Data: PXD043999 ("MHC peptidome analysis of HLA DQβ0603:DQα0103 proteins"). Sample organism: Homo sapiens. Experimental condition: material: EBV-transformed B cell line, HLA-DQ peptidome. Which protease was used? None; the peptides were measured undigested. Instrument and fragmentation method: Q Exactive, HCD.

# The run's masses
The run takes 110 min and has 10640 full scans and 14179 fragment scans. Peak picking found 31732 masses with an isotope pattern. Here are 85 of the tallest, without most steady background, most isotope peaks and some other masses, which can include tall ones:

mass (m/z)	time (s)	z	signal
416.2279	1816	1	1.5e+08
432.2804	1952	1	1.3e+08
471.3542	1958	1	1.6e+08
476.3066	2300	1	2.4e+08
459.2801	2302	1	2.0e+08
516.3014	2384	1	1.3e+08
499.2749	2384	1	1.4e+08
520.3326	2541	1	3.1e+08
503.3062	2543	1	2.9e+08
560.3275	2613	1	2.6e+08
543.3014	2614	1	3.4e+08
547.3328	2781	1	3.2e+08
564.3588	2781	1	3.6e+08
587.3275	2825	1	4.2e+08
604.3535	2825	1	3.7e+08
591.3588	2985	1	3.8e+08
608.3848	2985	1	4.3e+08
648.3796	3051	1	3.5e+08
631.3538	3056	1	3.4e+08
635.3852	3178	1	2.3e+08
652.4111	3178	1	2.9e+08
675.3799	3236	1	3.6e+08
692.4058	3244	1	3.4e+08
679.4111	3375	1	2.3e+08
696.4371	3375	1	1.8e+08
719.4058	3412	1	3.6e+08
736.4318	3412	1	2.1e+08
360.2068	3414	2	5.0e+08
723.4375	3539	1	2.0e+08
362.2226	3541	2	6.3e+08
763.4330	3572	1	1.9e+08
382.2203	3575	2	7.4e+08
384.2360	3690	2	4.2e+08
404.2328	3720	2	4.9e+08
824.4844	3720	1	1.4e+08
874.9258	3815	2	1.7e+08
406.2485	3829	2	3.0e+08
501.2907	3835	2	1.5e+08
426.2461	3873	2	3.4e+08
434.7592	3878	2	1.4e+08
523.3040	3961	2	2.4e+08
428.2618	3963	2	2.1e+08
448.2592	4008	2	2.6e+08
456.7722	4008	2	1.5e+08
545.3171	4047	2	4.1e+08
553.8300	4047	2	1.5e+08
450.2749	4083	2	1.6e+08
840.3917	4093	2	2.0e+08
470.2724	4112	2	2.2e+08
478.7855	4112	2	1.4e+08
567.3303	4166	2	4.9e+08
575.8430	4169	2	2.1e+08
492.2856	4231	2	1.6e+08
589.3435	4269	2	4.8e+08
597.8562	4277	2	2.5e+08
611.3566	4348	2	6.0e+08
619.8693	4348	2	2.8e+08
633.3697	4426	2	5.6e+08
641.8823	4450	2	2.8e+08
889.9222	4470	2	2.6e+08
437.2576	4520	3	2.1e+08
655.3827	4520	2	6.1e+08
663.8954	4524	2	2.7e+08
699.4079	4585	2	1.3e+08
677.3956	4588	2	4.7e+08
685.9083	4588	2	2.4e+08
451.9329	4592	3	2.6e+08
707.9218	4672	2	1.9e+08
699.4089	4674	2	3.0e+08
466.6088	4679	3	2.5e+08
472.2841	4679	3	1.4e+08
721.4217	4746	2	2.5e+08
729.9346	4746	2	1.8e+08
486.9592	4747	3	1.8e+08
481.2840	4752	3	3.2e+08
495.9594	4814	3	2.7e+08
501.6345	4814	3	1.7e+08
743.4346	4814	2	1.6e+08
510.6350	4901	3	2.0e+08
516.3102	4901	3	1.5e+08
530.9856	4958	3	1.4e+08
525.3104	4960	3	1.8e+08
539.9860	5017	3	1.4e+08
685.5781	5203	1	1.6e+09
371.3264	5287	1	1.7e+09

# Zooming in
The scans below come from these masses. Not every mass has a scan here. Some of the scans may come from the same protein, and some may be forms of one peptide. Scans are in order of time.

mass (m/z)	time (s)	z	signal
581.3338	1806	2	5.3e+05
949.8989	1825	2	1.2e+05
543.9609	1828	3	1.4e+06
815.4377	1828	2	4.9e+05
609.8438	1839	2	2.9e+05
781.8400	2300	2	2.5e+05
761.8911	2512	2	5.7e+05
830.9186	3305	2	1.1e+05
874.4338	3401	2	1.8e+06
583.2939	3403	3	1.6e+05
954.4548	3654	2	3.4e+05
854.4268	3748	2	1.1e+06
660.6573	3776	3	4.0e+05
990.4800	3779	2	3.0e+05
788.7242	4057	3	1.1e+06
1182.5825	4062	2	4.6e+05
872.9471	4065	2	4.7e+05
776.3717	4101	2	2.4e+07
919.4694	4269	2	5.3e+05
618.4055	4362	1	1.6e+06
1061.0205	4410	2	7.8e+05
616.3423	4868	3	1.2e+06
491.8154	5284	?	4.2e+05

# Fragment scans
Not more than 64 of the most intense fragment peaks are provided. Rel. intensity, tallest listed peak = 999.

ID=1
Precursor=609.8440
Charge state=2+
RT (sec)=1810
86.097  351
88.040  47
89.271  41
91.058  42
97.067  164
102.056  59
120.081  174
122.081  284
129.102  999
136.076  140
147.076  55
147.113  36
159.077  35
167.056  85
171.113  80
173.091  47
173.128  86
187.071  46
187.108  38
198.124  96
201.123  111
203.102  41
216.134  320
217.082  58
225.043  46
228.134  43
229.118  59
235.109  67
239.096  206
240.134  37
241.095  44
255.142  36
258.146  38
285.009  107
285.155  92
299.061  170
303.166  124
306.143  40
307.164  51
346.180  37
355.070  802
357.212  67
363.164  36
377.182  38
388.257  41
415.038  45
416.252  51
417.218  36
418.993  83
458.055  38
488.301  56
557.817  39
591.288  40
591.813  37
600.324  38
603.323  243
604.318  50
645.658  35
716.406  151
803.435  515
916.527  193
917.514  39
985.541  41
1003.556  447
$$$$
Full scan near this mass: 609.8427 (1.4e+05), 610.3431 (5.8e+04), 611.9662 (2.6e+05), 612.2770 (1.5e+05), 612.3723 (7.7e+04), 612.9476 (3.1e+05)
Proposed peptide: SKSISISVARGGG 99%
Protein: Keratin, type II cytoskeletal 1 (KRT1, P04264) (or a close relative), a common contaminant
Peak identities: 86.097: imm(L/I); 198.124: b2-H2O; 216.134: b2; 240.134: int. SVA-H2O; 258.146: int. SVA; 285.155: b3-H2O; 303.166: b3; 346.180: y4; 388.257: a4; 416.252: b4; 417.218: y5; 557.817: y12-NH3++; 603.323: y7; 716.406: y8; 803.435: y9; 916.527: y10; 985.541: y11-H2O; 1003.556: y11

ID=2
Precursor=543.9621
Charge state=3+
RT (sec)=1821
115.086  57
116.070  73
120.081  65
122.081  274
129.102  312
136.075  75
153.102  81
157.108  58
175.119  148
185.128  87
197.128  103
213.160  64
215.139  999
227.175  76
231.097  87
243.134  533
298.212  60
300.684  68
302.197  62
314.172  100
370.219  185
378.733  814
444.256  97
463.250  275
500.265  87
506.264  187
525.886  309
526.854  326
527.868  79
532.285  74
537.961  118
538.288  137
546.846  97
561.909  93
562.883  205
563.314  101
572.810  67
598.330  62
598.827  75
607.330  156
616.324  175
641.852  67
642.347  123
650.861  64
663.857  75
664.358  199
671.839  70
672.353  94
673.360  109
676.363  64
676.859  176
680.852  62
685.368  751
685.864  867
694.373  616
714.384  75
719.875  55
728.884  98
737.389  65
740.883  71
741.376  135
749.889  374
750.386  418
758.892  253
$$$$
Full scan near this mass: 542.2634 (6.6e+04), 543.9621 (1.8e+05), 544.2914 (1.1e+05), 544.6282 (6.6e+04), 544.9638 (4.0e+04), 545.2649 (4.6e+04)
Proposed peptide: LESSASALDRRAPTR 99%
Protein: Tumor necrosis factor receptor superfamily member 1B (TNFRSF1B, P20333)
Peak identities: 157.108: y1-H2O; 175.119: y1; 185.128: int. AL; 215.139: a2; 243.134: b2; 300.684: y5++; 370.219: y6-NH3++; 378.733: y6++; 444.256: y4; 463.250: y13+++; 506.264: y14+++; 537.961: precursor-H2O+++; 538.288: precursor-NH3+++; 563.314: y10-NH3++; 598.330: y11-H2O++; 598.827: y11-NH3++; 607.330: y11++; 641.852: y12-H2O++; 642.347: y12-NH3++; 650.861: y12++; 685.368: y13-H2O++; 685.864: y13-NH3++; 694.373: y13++; 719.875: b14-NH3++; 741.376: b8-H2O; 749.889: y14-H2O++; 750.386: y14-NH3++; 758.892: y14++

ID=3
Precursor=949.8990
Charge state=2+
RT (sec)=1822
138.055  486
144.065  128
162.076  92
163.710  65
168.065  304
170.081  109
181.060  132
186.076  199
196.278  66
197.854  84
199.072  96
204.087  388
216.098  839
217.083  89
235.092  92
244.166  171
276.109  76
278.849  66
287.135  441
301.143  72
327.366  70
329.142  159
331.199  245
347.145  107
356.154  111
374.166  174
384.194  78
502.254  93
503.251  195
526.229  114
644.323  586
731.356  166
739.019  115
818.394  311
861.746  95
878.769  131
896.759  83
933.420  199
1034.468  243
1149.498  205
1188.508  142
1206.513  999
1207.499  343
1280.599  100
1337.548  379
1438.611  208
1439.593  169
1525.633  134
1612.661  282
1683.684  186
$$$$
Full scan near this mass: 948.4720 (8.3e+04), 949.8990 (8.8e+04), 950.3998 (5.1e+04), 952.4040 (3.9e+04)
Proposed peptide: SQASSTMGDTDSSPSESPK 99%
Protein: Tumor necrosis factor receptor superfamily member 1B (TNFRSF1B, P20333)
Peak identities: 199.072: b2-NH3; 216.098: b2; 217.083: int. DT; 244.166: y2; 287.135: b3; 331.199: y3; 356.154: b4-H2O; 374.166: b4; 644.323: y6; 731.356: y7; 818.394: y8; 933.420: y9; 1034.468: y10; 1149.498: y11; 1188.508: y12-H2O; 1206.513: y12; 1337.548: y13; 1438.611: y14; 1525.633: y15; 1612.661: y16; 1683.684: y17

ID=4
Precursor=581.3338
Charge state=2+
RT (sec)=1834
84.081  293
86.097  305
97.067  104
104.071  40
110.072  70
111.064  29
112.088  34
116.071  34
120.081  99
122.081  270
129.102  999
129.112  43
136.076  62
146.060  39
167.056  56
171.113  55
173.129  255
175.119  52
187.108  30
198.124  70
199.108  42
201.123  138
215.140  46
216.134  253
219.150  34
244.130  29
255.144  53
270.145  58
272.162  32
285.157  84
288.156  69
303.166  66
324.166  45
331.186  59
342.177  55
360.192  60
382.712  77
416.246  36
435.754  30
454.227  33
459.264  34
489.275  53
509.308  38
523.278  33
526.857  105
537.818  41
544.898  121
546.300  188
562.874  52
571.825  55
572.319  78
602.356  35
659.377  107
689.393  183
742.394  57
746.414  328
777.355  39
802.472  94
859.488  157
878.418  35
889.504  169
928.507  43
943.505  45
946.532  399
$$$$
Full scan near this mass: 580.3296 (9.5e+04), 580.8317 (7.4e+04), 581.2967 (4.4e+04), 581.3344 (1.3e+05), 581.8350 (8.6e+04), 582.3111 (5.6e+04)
Relative to scan 1, this peptide measures about 57.02 Da lighter. Recurring here: that scan's b2, b3 and b4. Shifted by that mass: that scan's y5 to 360.192 (y4 here), y7 to 546.300 (y6 here), y8 to 659.377 (y7 here), y9 to 746.414 (y8 here), y10 to 859.488 (y9 here).
Proposed peptide: SKSISISVARGG 99%
Protein: Keratin, type II cytoskeletal 1 (KRT1, P04264) (or a close relative), a common contaminant
Peak identities: 84.081: imm(K-NH3); 86.097: imm(L/I); 112.088: imm(R-NH3); 129.112: imm(R); 198.124: b2-H2O; 199.108: b2-NH3; 216.134: b2; 270.145: int. SIS-H2O; 285.157: b3-H2O; 288.156: int. SIS; 303.166: b3; 360.192: y4; 416.246: b4; 459.264: y5; 537.818: y11++; 546.300: y6; 572.319: precursor-H2O++; 659.377: y7; 746.414: y8; 802.472: b8; 859.488: y9; 928.507: y10-H2O; 946.532: y10

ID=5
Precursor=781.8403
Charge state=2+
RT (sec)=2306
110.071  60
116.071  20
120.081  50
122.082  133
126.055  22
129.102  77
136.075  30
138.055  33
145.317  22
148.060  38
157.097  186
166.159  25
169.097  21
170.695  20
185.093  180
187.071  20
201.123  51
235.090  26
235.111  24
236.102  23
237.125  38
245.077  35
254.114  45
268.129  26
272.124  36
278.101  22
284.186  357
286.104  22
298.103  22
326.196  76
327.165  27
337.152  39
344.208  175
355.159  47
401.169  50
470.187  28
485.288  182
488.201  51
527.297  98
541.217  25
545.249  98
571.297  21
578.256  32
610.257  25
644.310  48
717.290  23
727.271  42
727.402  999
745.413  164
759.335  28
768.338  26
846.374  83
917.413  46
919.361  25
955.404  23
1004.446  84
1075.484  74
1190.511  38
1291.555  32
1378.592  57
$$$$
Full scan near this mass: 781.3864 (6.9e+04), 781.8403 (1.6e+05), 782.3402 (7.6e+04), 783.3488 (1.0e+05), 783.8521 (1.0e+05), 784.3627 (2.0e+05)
Proposed peptide: SPSTDASASDVHGNFA 99%
Protein: Sorting nexin-17 (SNX17, Q15036)
Peak identities: 110.071: imm(H); 120.081: imm(F); 157.097: a2; 185.093: b2; 237.125: y2; 254.114: b3-H2O; 272.124: b3; 355.159: b4-H2O; 401.169: int. PSTD; 470.187: b5-H2O; 488.201: b5; 545.249: y5; 578.256: b12++; 644.310: y6; 759.335: y7; 846.374: y8; 917.413: y9; 919.361: b10; 1004.446: y10; 1075.484: y11; 1190.511: y12; 1291.555: y13; 1378.592: y14

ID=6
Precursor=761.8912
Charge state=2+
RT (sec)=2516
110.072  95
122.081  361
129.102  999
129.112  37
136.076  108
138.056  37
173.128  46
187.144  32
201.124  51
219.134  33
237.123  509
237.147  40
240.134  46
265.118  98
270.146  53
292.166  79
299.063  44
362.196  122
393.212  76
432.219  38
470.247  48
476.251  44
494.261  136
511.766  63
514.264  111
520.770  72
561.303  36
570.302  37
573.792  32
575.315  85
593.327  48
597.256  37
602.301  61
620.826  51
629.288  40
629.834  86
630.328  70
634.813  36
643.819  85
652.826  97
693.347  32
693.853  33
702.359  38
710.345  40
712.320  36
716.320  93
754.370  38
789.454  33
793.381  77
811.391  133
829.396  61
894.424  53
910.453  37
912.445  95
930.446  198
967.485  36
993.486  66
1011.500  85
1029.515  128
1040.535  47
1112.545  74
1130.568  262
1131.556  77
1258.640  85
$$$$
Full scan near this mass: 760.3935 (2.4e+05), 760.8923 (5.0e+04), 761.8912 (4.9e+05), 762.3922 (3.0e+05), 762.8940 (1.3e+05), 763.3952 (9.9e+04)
Proposed peptide: TYKTVTISDHGTVT 99%
Protein: Lysosome-associated membrane glycoprotein 2 (LAMP2, P13473)
Peak identities: 110.072: imm(H); 136.076: imm(Y); 201.124: y2-H2O; 219.134: y2; 237.123: a2; 265.118: b2; 292.166: int. YK; 393.212: b3; 476.251: b4-H2O; 494.261: b4; 514.264: y5; 573.792: b10++; 575.315: b5-H2O; 593.327: b5; 602.301: b11++; 620.826: y12-H2O++; 629.288: y6; 629.834: y12++; 643.819: b12-H2O++; 652.826: b12++; 693.853: b13-NH3++; 702.359: b13++; 716.320: y7; 789.454: b7-H2O; 811.391: y8-H2O; 829.396: y8; 912.445: y9-H2O; 930.446: y9; 1011.500: y10-H2O; 1029.515: y10; 1112.545: y11-H2O; 1130.568: y11

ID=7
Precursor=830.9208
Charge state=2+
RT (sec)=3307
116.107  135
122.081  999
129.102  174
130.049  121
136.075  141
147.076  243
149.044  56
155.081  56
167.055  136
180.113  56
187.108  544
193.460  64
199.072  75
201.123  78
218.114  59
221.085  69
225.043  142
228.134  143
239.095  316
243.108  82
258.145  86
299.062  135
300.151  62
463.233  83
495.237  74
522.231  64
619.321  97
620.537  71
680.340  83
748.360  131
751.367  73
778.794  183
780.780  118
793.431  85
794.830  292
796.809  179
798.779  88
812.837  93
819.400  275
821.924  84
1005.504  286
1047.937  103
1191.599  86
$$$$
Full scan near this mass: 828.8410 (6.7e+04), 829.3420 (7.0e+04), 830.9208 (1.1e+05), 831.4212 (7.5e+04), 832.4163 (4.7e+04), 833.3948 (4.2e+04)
Proposed peptide: LNQNSVPDIHGVEAPA 90%
Protein: Dystroglycan 1 (DAG1, Q14118)
Peak identities: 187.108: y2; 228.134: b2; 258.145: y3; 463.233: int. PDIH; 619.321: int. PDIHGV; 680.340: y7; 793.431: y8; 821.924: precursor-H2O++; 1005.504: y10; 1191.599: y12

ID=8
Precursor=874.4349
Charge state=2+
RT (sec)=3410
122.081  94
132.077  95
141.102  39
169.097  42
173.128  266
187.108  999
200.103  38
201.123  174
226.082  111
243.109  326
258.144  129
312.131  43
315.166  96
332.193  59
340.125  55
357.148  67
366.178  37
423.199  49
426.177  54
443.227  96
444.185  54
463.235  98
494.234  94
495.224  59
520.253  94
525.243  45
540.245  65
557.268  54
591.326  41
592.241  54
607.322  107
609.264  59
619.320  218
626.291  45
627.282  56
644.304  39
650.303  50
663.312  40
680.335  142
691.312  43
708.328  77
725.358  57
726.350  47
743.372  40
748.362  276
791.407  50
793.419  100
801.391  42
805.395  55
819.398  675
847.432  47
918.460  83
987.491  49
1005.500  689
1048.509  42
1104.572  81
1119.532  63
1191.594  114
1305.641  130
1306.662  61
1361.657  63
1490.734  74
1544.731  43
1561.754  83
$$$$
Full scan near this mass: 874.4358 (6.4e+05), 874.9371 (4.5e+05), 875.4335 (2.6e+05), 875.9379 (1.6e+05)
Compared with scan 7, the neutral mass is about 87.03 Da heavier. Recurring here: that scan's y2, y3, y7, y8, y10 and y12. Moved by the same mass: that scan's b2 to 315.166 (b3 here).
Proposed peptide: SLNQNSVPDIHGVEAPA 99%
Protein: Dystroglycan 1 (DAG1, Q14118)
Peak identities: 169.097: y2-H2O; 173.128: a2; 187.108: y2; 201.123: b2; 243.109: int. NQ; 258.144: y3; 315.166: b3; 366.178: int. DIH; 423.199: int. DIHG; 443.227: b4; 444.185: int. NQNS; 520.253: int. PDIHG; 540.245: b5-NH3; 557.268: b5; 619.320: int. PDIHGV; 626.291: b6-H2O; 644.304: b6; 680.335: y7; 725.358: b7-H2O; 726.350: b7-NH3; 743.372: b7; 793.419: y8; 987.491: y10-H2O; 1005.500: y10; 1104.572: y11; 1191.594: y12; 1305.641: y13; 1490.734: b14; 1544.731: b15-NH3; 1561.754: b15

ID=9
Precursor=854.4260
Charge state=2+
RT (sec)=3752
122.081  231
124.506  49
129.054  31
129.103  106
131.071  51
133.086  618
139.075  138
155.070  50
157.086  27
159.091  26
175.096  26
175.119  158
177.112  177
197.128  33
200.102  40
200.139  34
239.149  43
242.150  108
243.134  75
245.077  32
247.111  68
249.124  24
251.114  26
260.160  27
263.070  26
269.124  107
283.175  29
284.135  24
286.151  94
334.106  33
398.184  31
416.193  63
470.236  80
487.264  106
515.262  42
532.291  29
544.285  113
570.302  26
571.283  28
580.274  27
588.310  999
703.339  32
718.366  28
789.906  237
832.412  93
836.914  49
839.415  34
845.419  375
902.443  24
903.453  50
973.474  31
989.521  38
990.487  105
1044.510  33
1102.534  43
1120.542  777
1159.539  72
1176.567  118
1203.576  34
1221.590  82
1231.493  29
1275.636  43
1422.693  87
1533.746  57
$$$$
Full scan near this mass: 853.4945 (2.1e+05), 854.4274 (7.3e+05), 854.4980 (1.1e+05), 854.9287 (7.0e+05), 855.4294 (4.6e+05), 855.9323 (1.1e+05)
Proposed peptide: ERFVWSSLDTPSQR 99%
Protein: Lymphocyte activation gene 3 protein (LAG3, P18627)
Peak identities: 159.091: imm(W); 175.119: y1; 269.124: b2-NH3; 286.151: b2; 416.193: b3-NH3; 470.236: y4-NH3; 487.264: y4; 515.262: b4-NH3; 532.291: b4; 570.302: y5-H2O; 571.283: y5-NH3; 580.274: y10-NH3++; 588.310: y5; 703.339: y6; 718.366: b5; 789.906: y13++; 845.419: precursor-H2O++; 903.453: y8; 990.487: y9; 1102.534: b9-H2O; 1120.542: b9; 1159.539: y10-NH3; 1176.567: y10; 1203.576: b10-H2O; 1221.590: b10; 1275.636: y11; 1422.693: y12; 1533.746: b13

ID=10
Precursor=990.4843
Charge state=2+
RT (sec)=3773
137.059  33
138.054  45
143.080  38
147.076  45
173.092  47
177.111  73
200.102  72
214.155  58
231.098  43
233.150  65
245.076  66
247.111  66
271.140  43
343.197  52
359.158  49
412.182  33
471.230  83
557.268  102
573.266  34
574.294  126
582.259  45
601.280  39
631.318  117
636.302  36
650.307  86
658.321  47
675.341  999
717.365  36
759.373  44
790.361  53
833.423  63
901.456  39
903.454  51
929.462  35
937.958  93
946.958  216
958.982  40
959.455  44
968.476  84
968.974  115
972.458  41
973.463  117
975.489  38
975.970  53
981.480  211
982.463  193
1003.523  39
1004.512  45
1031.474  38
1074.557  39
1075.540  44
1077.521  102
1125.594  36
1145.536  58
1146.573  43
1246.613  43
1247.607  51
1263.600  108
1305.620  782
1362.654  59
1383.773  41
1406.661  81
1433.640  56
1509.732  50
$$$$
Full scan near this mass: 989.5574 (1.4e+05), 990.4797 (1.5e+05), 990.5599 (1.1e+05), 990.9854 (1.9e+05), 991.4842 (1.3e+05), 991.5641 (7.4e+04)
Proposed peptide: GQERFVWSSLDTPSQRS 99%
Protein: Lymphocyte activation gene 3 protein (LAG3, P18627)
Peak identities: 471.230: b4; 557.268: y5-NH3; 574.294: y5; 601.280: b5-NH3; 658.321: y6-NH3; 675.341: y6; 717.365: b6; 790.361: y7; 833.423: y14++; 903.454: b7; 929.462: b16-NH3++; 937.958: b16++; 972.458: b8-H2O; 973.463: b8-NH3; 981.480: precursor-H2O++; 1077.521: b9; 1263.600: y11; 1305.620: b11; 1362.654: y12; 1406.661: b12; 1509.732: y13

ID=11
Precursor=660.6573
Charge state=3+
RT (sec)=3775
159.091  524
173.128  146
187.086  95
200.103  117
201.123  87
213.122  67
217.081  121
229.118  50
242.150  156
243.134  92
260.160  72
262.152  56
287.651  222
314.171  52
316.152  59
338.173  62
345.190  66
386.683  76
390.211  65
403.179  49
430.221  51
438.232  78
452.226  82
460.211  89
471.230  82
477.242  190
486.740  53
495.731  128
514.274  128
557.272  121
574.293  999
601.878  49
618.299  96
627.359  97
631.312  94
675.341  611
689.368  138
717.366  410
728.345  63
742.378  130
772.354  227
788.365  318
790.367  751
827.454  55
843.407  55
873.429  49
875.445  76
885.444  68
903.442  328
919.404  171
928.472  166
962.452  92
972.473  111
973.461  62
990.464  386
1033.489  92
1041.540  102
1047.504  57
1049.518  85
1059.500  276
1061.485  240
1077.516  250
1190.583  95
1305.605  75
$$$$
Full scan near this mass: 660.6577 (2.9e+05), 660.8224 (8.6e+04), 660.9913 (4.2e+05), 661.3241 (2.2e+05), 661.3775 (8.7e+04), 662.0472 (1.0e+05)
The same neutral mass as scan 10, at another charge and at about the same time. Recurring here: that scan's b4, b6, b7, b9, b11, y5, y6 and y7.
Proposed peptide: GQERFVWSSLDTPSQRS 99%
Protein: Lymphocyte activation gene 3 protein (LAG3, P18627)
Peak identities: 159.091: imm(W); 173.128: int. SL-CO; 201.123: int. SL; 217.081: int. DT; 229.118: int. LD; 262.152: y2; 287.651: y5++; 316.152: int. SLD; 338.173: y6++; 386.683: y7-H2O++; 390.211: y3; 403.179: int. SSLD; 452.226: b7++; 460.211: y4-NH3; 471.230: b4; 477.242: y4; 486.740: b8-H2O++; 557.272: y5-NH3; 574.293: y5; 618.299: b5; 675.341: y6; 689.368: a6; 717.366: b6; 772.354: y7-H2O; 790.367: y7; 875.445: a7; 885.444: b7-H2O; 903.442: b7; 972.473: b8-H2O; 973.461: b8-NH3; 990.464: b8; 1049.518: a9; 1059.500: b9-H2O; 1077.516: b9; 1190.583: b10; 1305.605: b11

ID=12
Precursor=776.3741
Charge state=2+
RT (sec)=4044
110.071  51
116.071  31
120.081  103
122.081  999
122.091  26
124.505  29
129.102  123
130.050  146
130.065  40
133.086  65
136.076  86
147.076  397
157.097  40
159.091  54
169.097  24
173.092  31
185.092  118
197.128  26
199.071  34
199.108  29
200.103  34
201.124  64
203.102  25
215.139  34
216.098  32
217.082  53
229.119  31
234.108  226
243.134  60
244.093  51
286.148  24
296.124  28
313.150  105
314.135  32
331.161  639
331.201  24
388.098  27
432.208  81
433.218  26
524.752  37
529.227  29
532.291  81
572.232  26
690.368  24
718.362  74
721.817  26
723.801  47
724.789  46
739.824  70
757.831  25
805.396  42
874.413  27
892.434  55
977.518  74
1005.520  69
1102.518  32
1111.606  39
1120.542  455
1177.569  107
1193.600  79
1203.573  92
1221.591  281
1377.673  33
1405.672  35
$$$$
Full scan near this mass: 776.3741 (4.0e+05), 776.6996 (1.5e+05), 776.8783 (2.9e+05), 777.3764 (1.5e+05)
Against scan 9, the neutral mass is about 156.10 Da lighter. Recurring here: scan 9's b2, b4, b5, b9 and b10. Moved by the same mass: scan 9's y4 to 331.161 (y3 here), y5 to 432.208 (y4 here).
Proposed peptide: ERFVWSSLDTPSQ 98%
Protein: Lymphocyte activation gene 3 protein (LAG3, P18627)
Peak identities: 120.081: imm(F); 130.050: y1-NH3; 147.076: y1; 157.097: int. PS-CO; 159.091: imm(W); 185.092: int. PS; 199.108: int. TP; 201.124: int. SL; 216.098: y2-H2O; 217.082: y2-NH3; 229.119: int. LD; 234.108: y2; 286.148: b2; 313.150: y3-H2O; 314.135: y3-NH3; 331.161: y3; 432.208: y4; 433.218: b3; 529.227: y5-H2O; 532.291: b4; 690.368: a5; 718.362: b5; 805.396: b6; 874.413: b7-H2O; 892.434: b7; 977.518: a8; 1005.520: b8; 1102.518: b9-H2O; 1120.542: b9; 1193.600: a10; 1203.573: b10-H2O; 1221.591: b10; 1377.673: a12; 1405.672: b12

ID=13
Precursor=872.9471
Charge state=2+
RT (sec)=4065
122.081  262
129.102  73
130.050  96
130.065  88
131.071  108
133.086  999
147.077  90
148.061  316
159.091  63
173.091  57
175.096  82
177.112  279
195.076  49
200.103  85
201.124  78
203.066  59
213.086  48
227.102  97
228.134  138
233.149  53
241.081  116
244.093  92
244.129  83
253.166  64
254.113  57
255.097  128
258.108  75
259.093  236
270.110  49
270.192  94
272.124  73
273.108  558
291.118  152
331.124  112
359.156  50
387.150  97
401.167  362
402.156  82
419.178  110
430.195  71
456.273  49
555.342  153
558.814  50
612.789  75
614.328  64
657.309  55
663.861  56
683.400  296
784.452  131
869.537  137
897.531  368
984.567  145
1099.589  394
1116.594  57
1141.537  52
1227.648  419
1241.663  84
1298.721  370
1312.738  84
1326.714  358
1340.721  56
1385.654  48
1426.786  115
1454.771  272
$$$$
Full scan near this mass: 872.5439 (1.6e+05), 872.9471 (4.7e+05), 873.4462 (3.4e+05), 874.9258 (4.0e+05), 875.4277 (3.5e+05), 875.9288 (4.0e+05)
Proposed peptide: LRWVQTLSEQVQEE 99%
Protein: Apolipoprotein E (APOE, P02649)
Peak identities: 130.050: y1-H2O; 148.061: y1; 159.091: imm(W); 253.166: b2-NH3; 259.093: y2-H2O; 270.192: b2; 387.150: y3-H2O; 456.273: b3; 555.342: b4; 683.400: b5; 784.452: b6; 869.537: a7; 897.531: b7; 984.567: b8; 1241.663: b10; 1312.738: a11; 1340.721: b11

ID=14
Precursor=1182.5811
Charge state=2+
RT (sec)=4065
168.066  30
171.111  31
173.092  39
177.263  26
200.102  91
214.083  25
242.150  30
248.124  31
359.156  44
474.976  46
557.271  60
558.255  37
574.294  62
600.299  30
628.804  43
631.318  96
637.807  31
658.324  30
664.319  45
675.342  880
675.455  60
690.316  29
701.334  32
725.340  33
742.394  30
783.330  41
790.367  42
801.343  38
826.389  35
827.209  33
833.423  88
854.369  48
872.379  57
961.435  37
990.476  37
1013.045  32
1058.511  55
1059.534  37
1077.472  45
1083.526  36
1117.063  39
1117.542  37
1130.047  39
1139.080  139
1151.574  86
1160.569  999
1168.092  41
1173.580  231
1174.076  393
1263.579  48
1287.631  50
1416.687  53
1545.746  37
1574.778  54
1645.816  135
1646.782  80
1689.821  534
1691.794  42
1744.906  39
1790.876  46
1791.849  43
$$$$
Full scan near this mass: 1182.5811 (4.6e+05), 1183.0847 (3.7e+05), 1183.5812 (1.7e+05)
Compared with scan 10, the neutral mass is about 384.19 Da heavier. Shared peaks include scan 10's y5, y6, y7, y11 and y14++. Shifted by that mass, divided by the ion's charge: scan 10's b7 to 1287.631 (b11 here), b11 to 1689.821 (b15 here), b12 to 1790.876 (b16 here), b16++ to 1130.047 (b20++ here).
Proposed peptide: TPVSGQERFVWSSLDTPSQRS 90%
Protein: Lymphocyte activation gene 3 protein (LAG3, P18627)
Peak identities: 171.111: a2; 557.271: y5-NH3; 574.294: y5; 658.324: y6-NH3; 675.342: y6; 790.367: y7; 833.423: y14++; 990.476: y9; 1083.526: y19++; 1130.047: b20++; 1173.580: precursor-H2O++; 1174.076: precursor-NH3++; 1263.579: y11; 1287.631: b11; 1574.778: b14; 1689.821: b15; 1790.876: b16

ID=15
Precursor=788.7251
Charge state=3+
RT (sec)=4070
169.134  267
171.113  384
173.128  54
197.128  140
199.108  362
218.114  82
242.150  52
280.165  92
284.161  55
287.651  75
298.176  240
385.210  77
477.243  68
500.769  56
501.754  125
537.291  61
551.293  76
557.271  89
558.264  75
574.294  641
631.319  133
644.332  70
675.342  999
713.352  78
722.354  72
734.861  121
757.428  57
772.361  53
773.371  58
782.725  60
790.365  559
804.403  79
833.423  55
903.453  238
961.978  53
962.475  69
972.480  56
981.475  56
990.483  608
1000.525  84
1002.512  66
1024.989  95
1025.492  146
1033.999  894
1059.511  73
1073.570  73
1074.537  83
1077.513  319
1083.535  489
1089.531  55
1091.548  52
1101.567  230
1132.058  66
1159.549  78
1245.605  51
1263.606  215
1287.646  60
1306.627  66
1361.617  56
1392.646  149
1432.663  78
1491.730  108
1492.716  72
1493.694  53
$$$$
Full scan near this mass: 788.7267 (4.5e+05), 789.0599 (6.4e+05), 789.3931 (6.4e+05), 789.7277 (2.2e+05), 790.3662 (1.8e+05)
Same neutral mass as scan 14, in a different charge state and at about the same time. Recurring here: scan 14's b11, y5, y6, y7, y9, y11, y14++ and y19++.
Proposed peptide: TPVSGQERFVWSSLDTPSQRS 99%
Protein: Lymphocyte activation gene 3 protein (LAG3, P18627)
Peak identities: 169.134: int. PV-CO; 171.113: a2; 197.128: int. PV; 199.108: b2; 280.165: b3-H2O; 284.161: int. PVS; 287.651: y5++; 298.176: b3; 385.210: b4; 477.243: y4; 501.754: b9++; 551.293: b10++; 557.271: y5-NH3; 574.294: y5; 644.332: b11++; 675.342: y6; 722.354: b13-H2O++; 772.361: y7-H2O; 782.725: precursor-H2O+++; 790.365: y7; 833.423: y14++; 903.453: y8; 961.978: y16++; 962.475: y16++ isotope; 972.480: y9-H2O; 981.475: y17-H2O++; 990.483: y9; 1002.512: b9; 1024.989: y18-H2O++; 1025.492: y18-NH3++; 1033.999: y18++; 1059.511: y10-H2O; 1073.570: a10; 1074.537: y19-H2O++; 1077.513: y10; 1083.535: y19++; 1101.567: b10; 1132.058: y20++; 1245.605: y11-H2O; 1263.606: y11; 1287.646: b11; 1491.730: y13-H2O; 1492.716: y13-NH3

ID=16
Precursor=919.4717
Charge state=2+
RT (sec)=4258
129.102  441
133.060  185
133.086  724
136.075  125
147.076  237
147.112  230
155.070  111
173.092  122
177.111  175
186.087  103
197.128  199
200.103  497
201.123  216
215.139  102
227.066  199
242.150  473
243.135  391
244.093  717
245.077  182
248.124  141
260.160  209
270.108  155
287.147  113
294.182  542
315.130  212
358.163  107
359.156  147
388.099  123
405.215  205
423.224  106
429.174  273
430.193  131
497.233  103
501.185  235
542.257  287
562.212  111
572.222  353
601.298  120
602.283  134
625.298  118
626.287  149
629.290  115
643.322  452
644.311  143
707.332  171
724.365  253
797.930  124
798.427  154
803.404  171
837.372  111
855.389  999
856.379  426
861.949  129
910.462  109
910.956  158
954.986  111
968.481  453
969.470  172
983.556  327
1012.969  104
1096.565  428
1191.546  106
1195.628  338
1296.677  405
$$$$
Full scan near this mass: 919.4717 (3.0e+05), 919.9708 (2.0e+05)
Proposed peptide: DQANLTVKLPDGYEFK 99%
Protein: Galectin-1 (LGALS1, P09382)
Peak identities: 129.102: y1-H2O; 136.075: imm(Y); 147.112: y1; 186.087: int. AN; 197.128: int. LT-H2O; 200.103: int. QA; 201.123: int. TV; 215.139: int. LT; 227.066: b2-NH3; 244.093: b2; 270.108: int. PDG; 294.182: y2; 315.130: b3; 405.215: y3-H2O; 423.224: y3; 429.174: b4; 542.257: b5; 562.212: int. PDGYE; 625.298: b6-H2O; 626.287: b6-NH3; 724.365: b7-H2O; 797.930: y14++; 798.427: y14++ isotope; 837.372: y7-H2O; 855.389: y7; 861.949: y15++; 910.462: precursor-H2O++; 910.956: precursor-NH3++; 968.481: y8; 983.556: b9; 1096.565: y9; 1195.628: b11; 1296.677: y11

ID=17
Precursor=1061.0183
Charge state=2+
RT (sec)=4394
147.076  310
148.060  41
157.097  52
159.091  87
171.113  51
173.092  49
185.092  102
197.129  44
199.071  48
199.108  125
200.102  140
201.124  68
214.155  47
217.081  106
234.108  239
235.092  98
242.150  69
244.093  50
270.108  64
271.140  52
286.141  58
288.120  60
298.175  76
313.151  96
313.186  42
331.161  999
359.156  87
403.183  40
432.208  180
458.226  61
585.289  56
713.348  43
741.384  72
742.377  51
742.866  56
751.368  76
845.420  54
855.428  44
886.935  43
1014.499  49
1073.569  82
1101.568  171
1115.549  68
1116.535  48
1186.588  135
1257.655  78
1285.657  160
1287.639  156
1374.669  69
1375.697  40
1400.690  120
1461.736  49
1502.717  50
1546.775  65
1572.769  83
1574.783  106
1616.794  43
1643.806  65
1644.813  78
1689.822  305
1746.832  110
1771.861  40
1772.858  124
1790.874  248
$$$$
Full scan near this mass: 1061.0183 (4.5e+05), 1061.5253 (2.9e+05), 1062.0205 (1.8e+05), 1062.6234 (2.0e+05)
Compared with scan 14, this peptide measures about 243.13 Da lighter. Recurring here: that scan's b11, b14, b15 and b16. Shifted by that mass: that scan's y5 to 331.161 (y3 here), y6 to 432.208 (y4 here).
Proposed peptide: TPVSGQERFVWSSLDTPSQ 99%
Protein: Lymphocyte activation gene 3 protein (LAG3, P18627)
Peak identities: 147.076: y1; 157.097: int. PS-CO; 159.091: imm(W); 171.113: a2; 185.092: int. PS; 197.129: int. PV; 199.108: b2; 201.124: int. SL; 217.081: y2-NH3; 234.108: y2; 286.141: int. TPS; 298.175: b3; 313.151: y3-H2O; 331.161: y3; 403.183: int. SSLD; 432.208: y4; 845.420: b15++; 855.428: b8; 886.935: b16-H2O++; 1073.569: a10; 1101.568: b10; 1287.639: b11; 1374.669: b12; 1461.736: b13; 1574.783: b14; 1689.822: b15; 1772.858: b16-H2O; 1790.874: b16

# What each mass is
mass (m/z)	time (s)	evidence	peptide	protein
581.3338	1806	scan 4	SKSISISVARGG	KRT1 (or a close relative), a contaminant
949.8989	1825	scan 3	SQASSTMGDTDSSPSESPK	TNFRSF1B
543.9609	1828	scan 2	LESSASALDRRAPTR	TNFRSF1B
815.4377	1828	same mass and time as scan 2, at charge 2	LESSASALDRRAPTR	TNFRSF1B
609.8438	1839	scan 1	SKSISISVARGGG	KRT1 (or a close relative), a contaminant
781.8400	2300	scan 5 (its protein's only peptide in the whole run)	SPSTDASASDVHGNFA	SNX17 (rests on one peptide)
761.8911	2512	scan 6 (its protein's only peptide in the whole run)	TYKTVTISDHGTVT	LAMP2 (rests on one peptide)
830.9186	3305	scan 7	LNQNSVPDIHGVEAPA	DAG1
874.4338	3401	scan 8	SLNQNSVPDIHGVEAPA	DAG1
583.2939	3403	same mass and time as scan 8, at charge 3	SLNQNSVPDIHGVEAPA	DAG1
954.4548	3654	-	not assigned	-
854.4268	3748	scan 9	ERFVWSSLDTPSQR	LAG3
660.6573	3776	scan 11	GQERFVWSSLDTPSQRS	LAG3
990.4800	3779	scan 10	GQERFVWSSLDTPSQRS	LAG3
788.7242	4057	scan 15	TPVSGQERFVWSSLDTPSQRS	LAG3
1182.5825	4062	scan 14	TPVSGQERFVWSSLDTPSQRS	LAG3
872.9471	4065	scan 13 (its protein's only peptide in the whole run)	LRWVQTLSEQVQEE	APOE (rests on one peptide)
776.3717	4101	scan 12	ERFVWSSLDTPSQ	LAG3
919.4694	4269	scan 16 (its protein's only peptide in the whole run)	DQANLTVKLPDGYEFK	LGALS1 (rests on one peptide)
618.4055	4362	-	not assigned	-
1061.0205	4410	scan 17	TPVSGQERFVWSSLDTPSQ	LAG3
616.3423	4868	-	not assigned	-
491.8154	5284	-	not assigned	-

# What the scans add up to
- Scans 1 and 4: 2 peptides of Keratin, type II cytoskeletal 1 (KRT1, P04264), a common contaminant. These scans cover residues 73-85 of its 644 residues.
- Scans 2 and 3: 2 peptides of Tumor necrosis factor receptor superfamily member 1B (TNFRSF1B, P20333). These scans cover residues 331-345 and 399-417 of its 461 residues.
- Scans 7 and 8: 2 peptides of Dystroglycan 1 (DAG1, Q14118). These scans cover residues 265-281 of its 895 residues.
- Scans 9, 10, 11, 12, 14, 15 and 17: 5 peptides of Lymphocyte activation gene 3 protein (LAG3, P18627). These scans cover residues 372-392 of its 525 residues.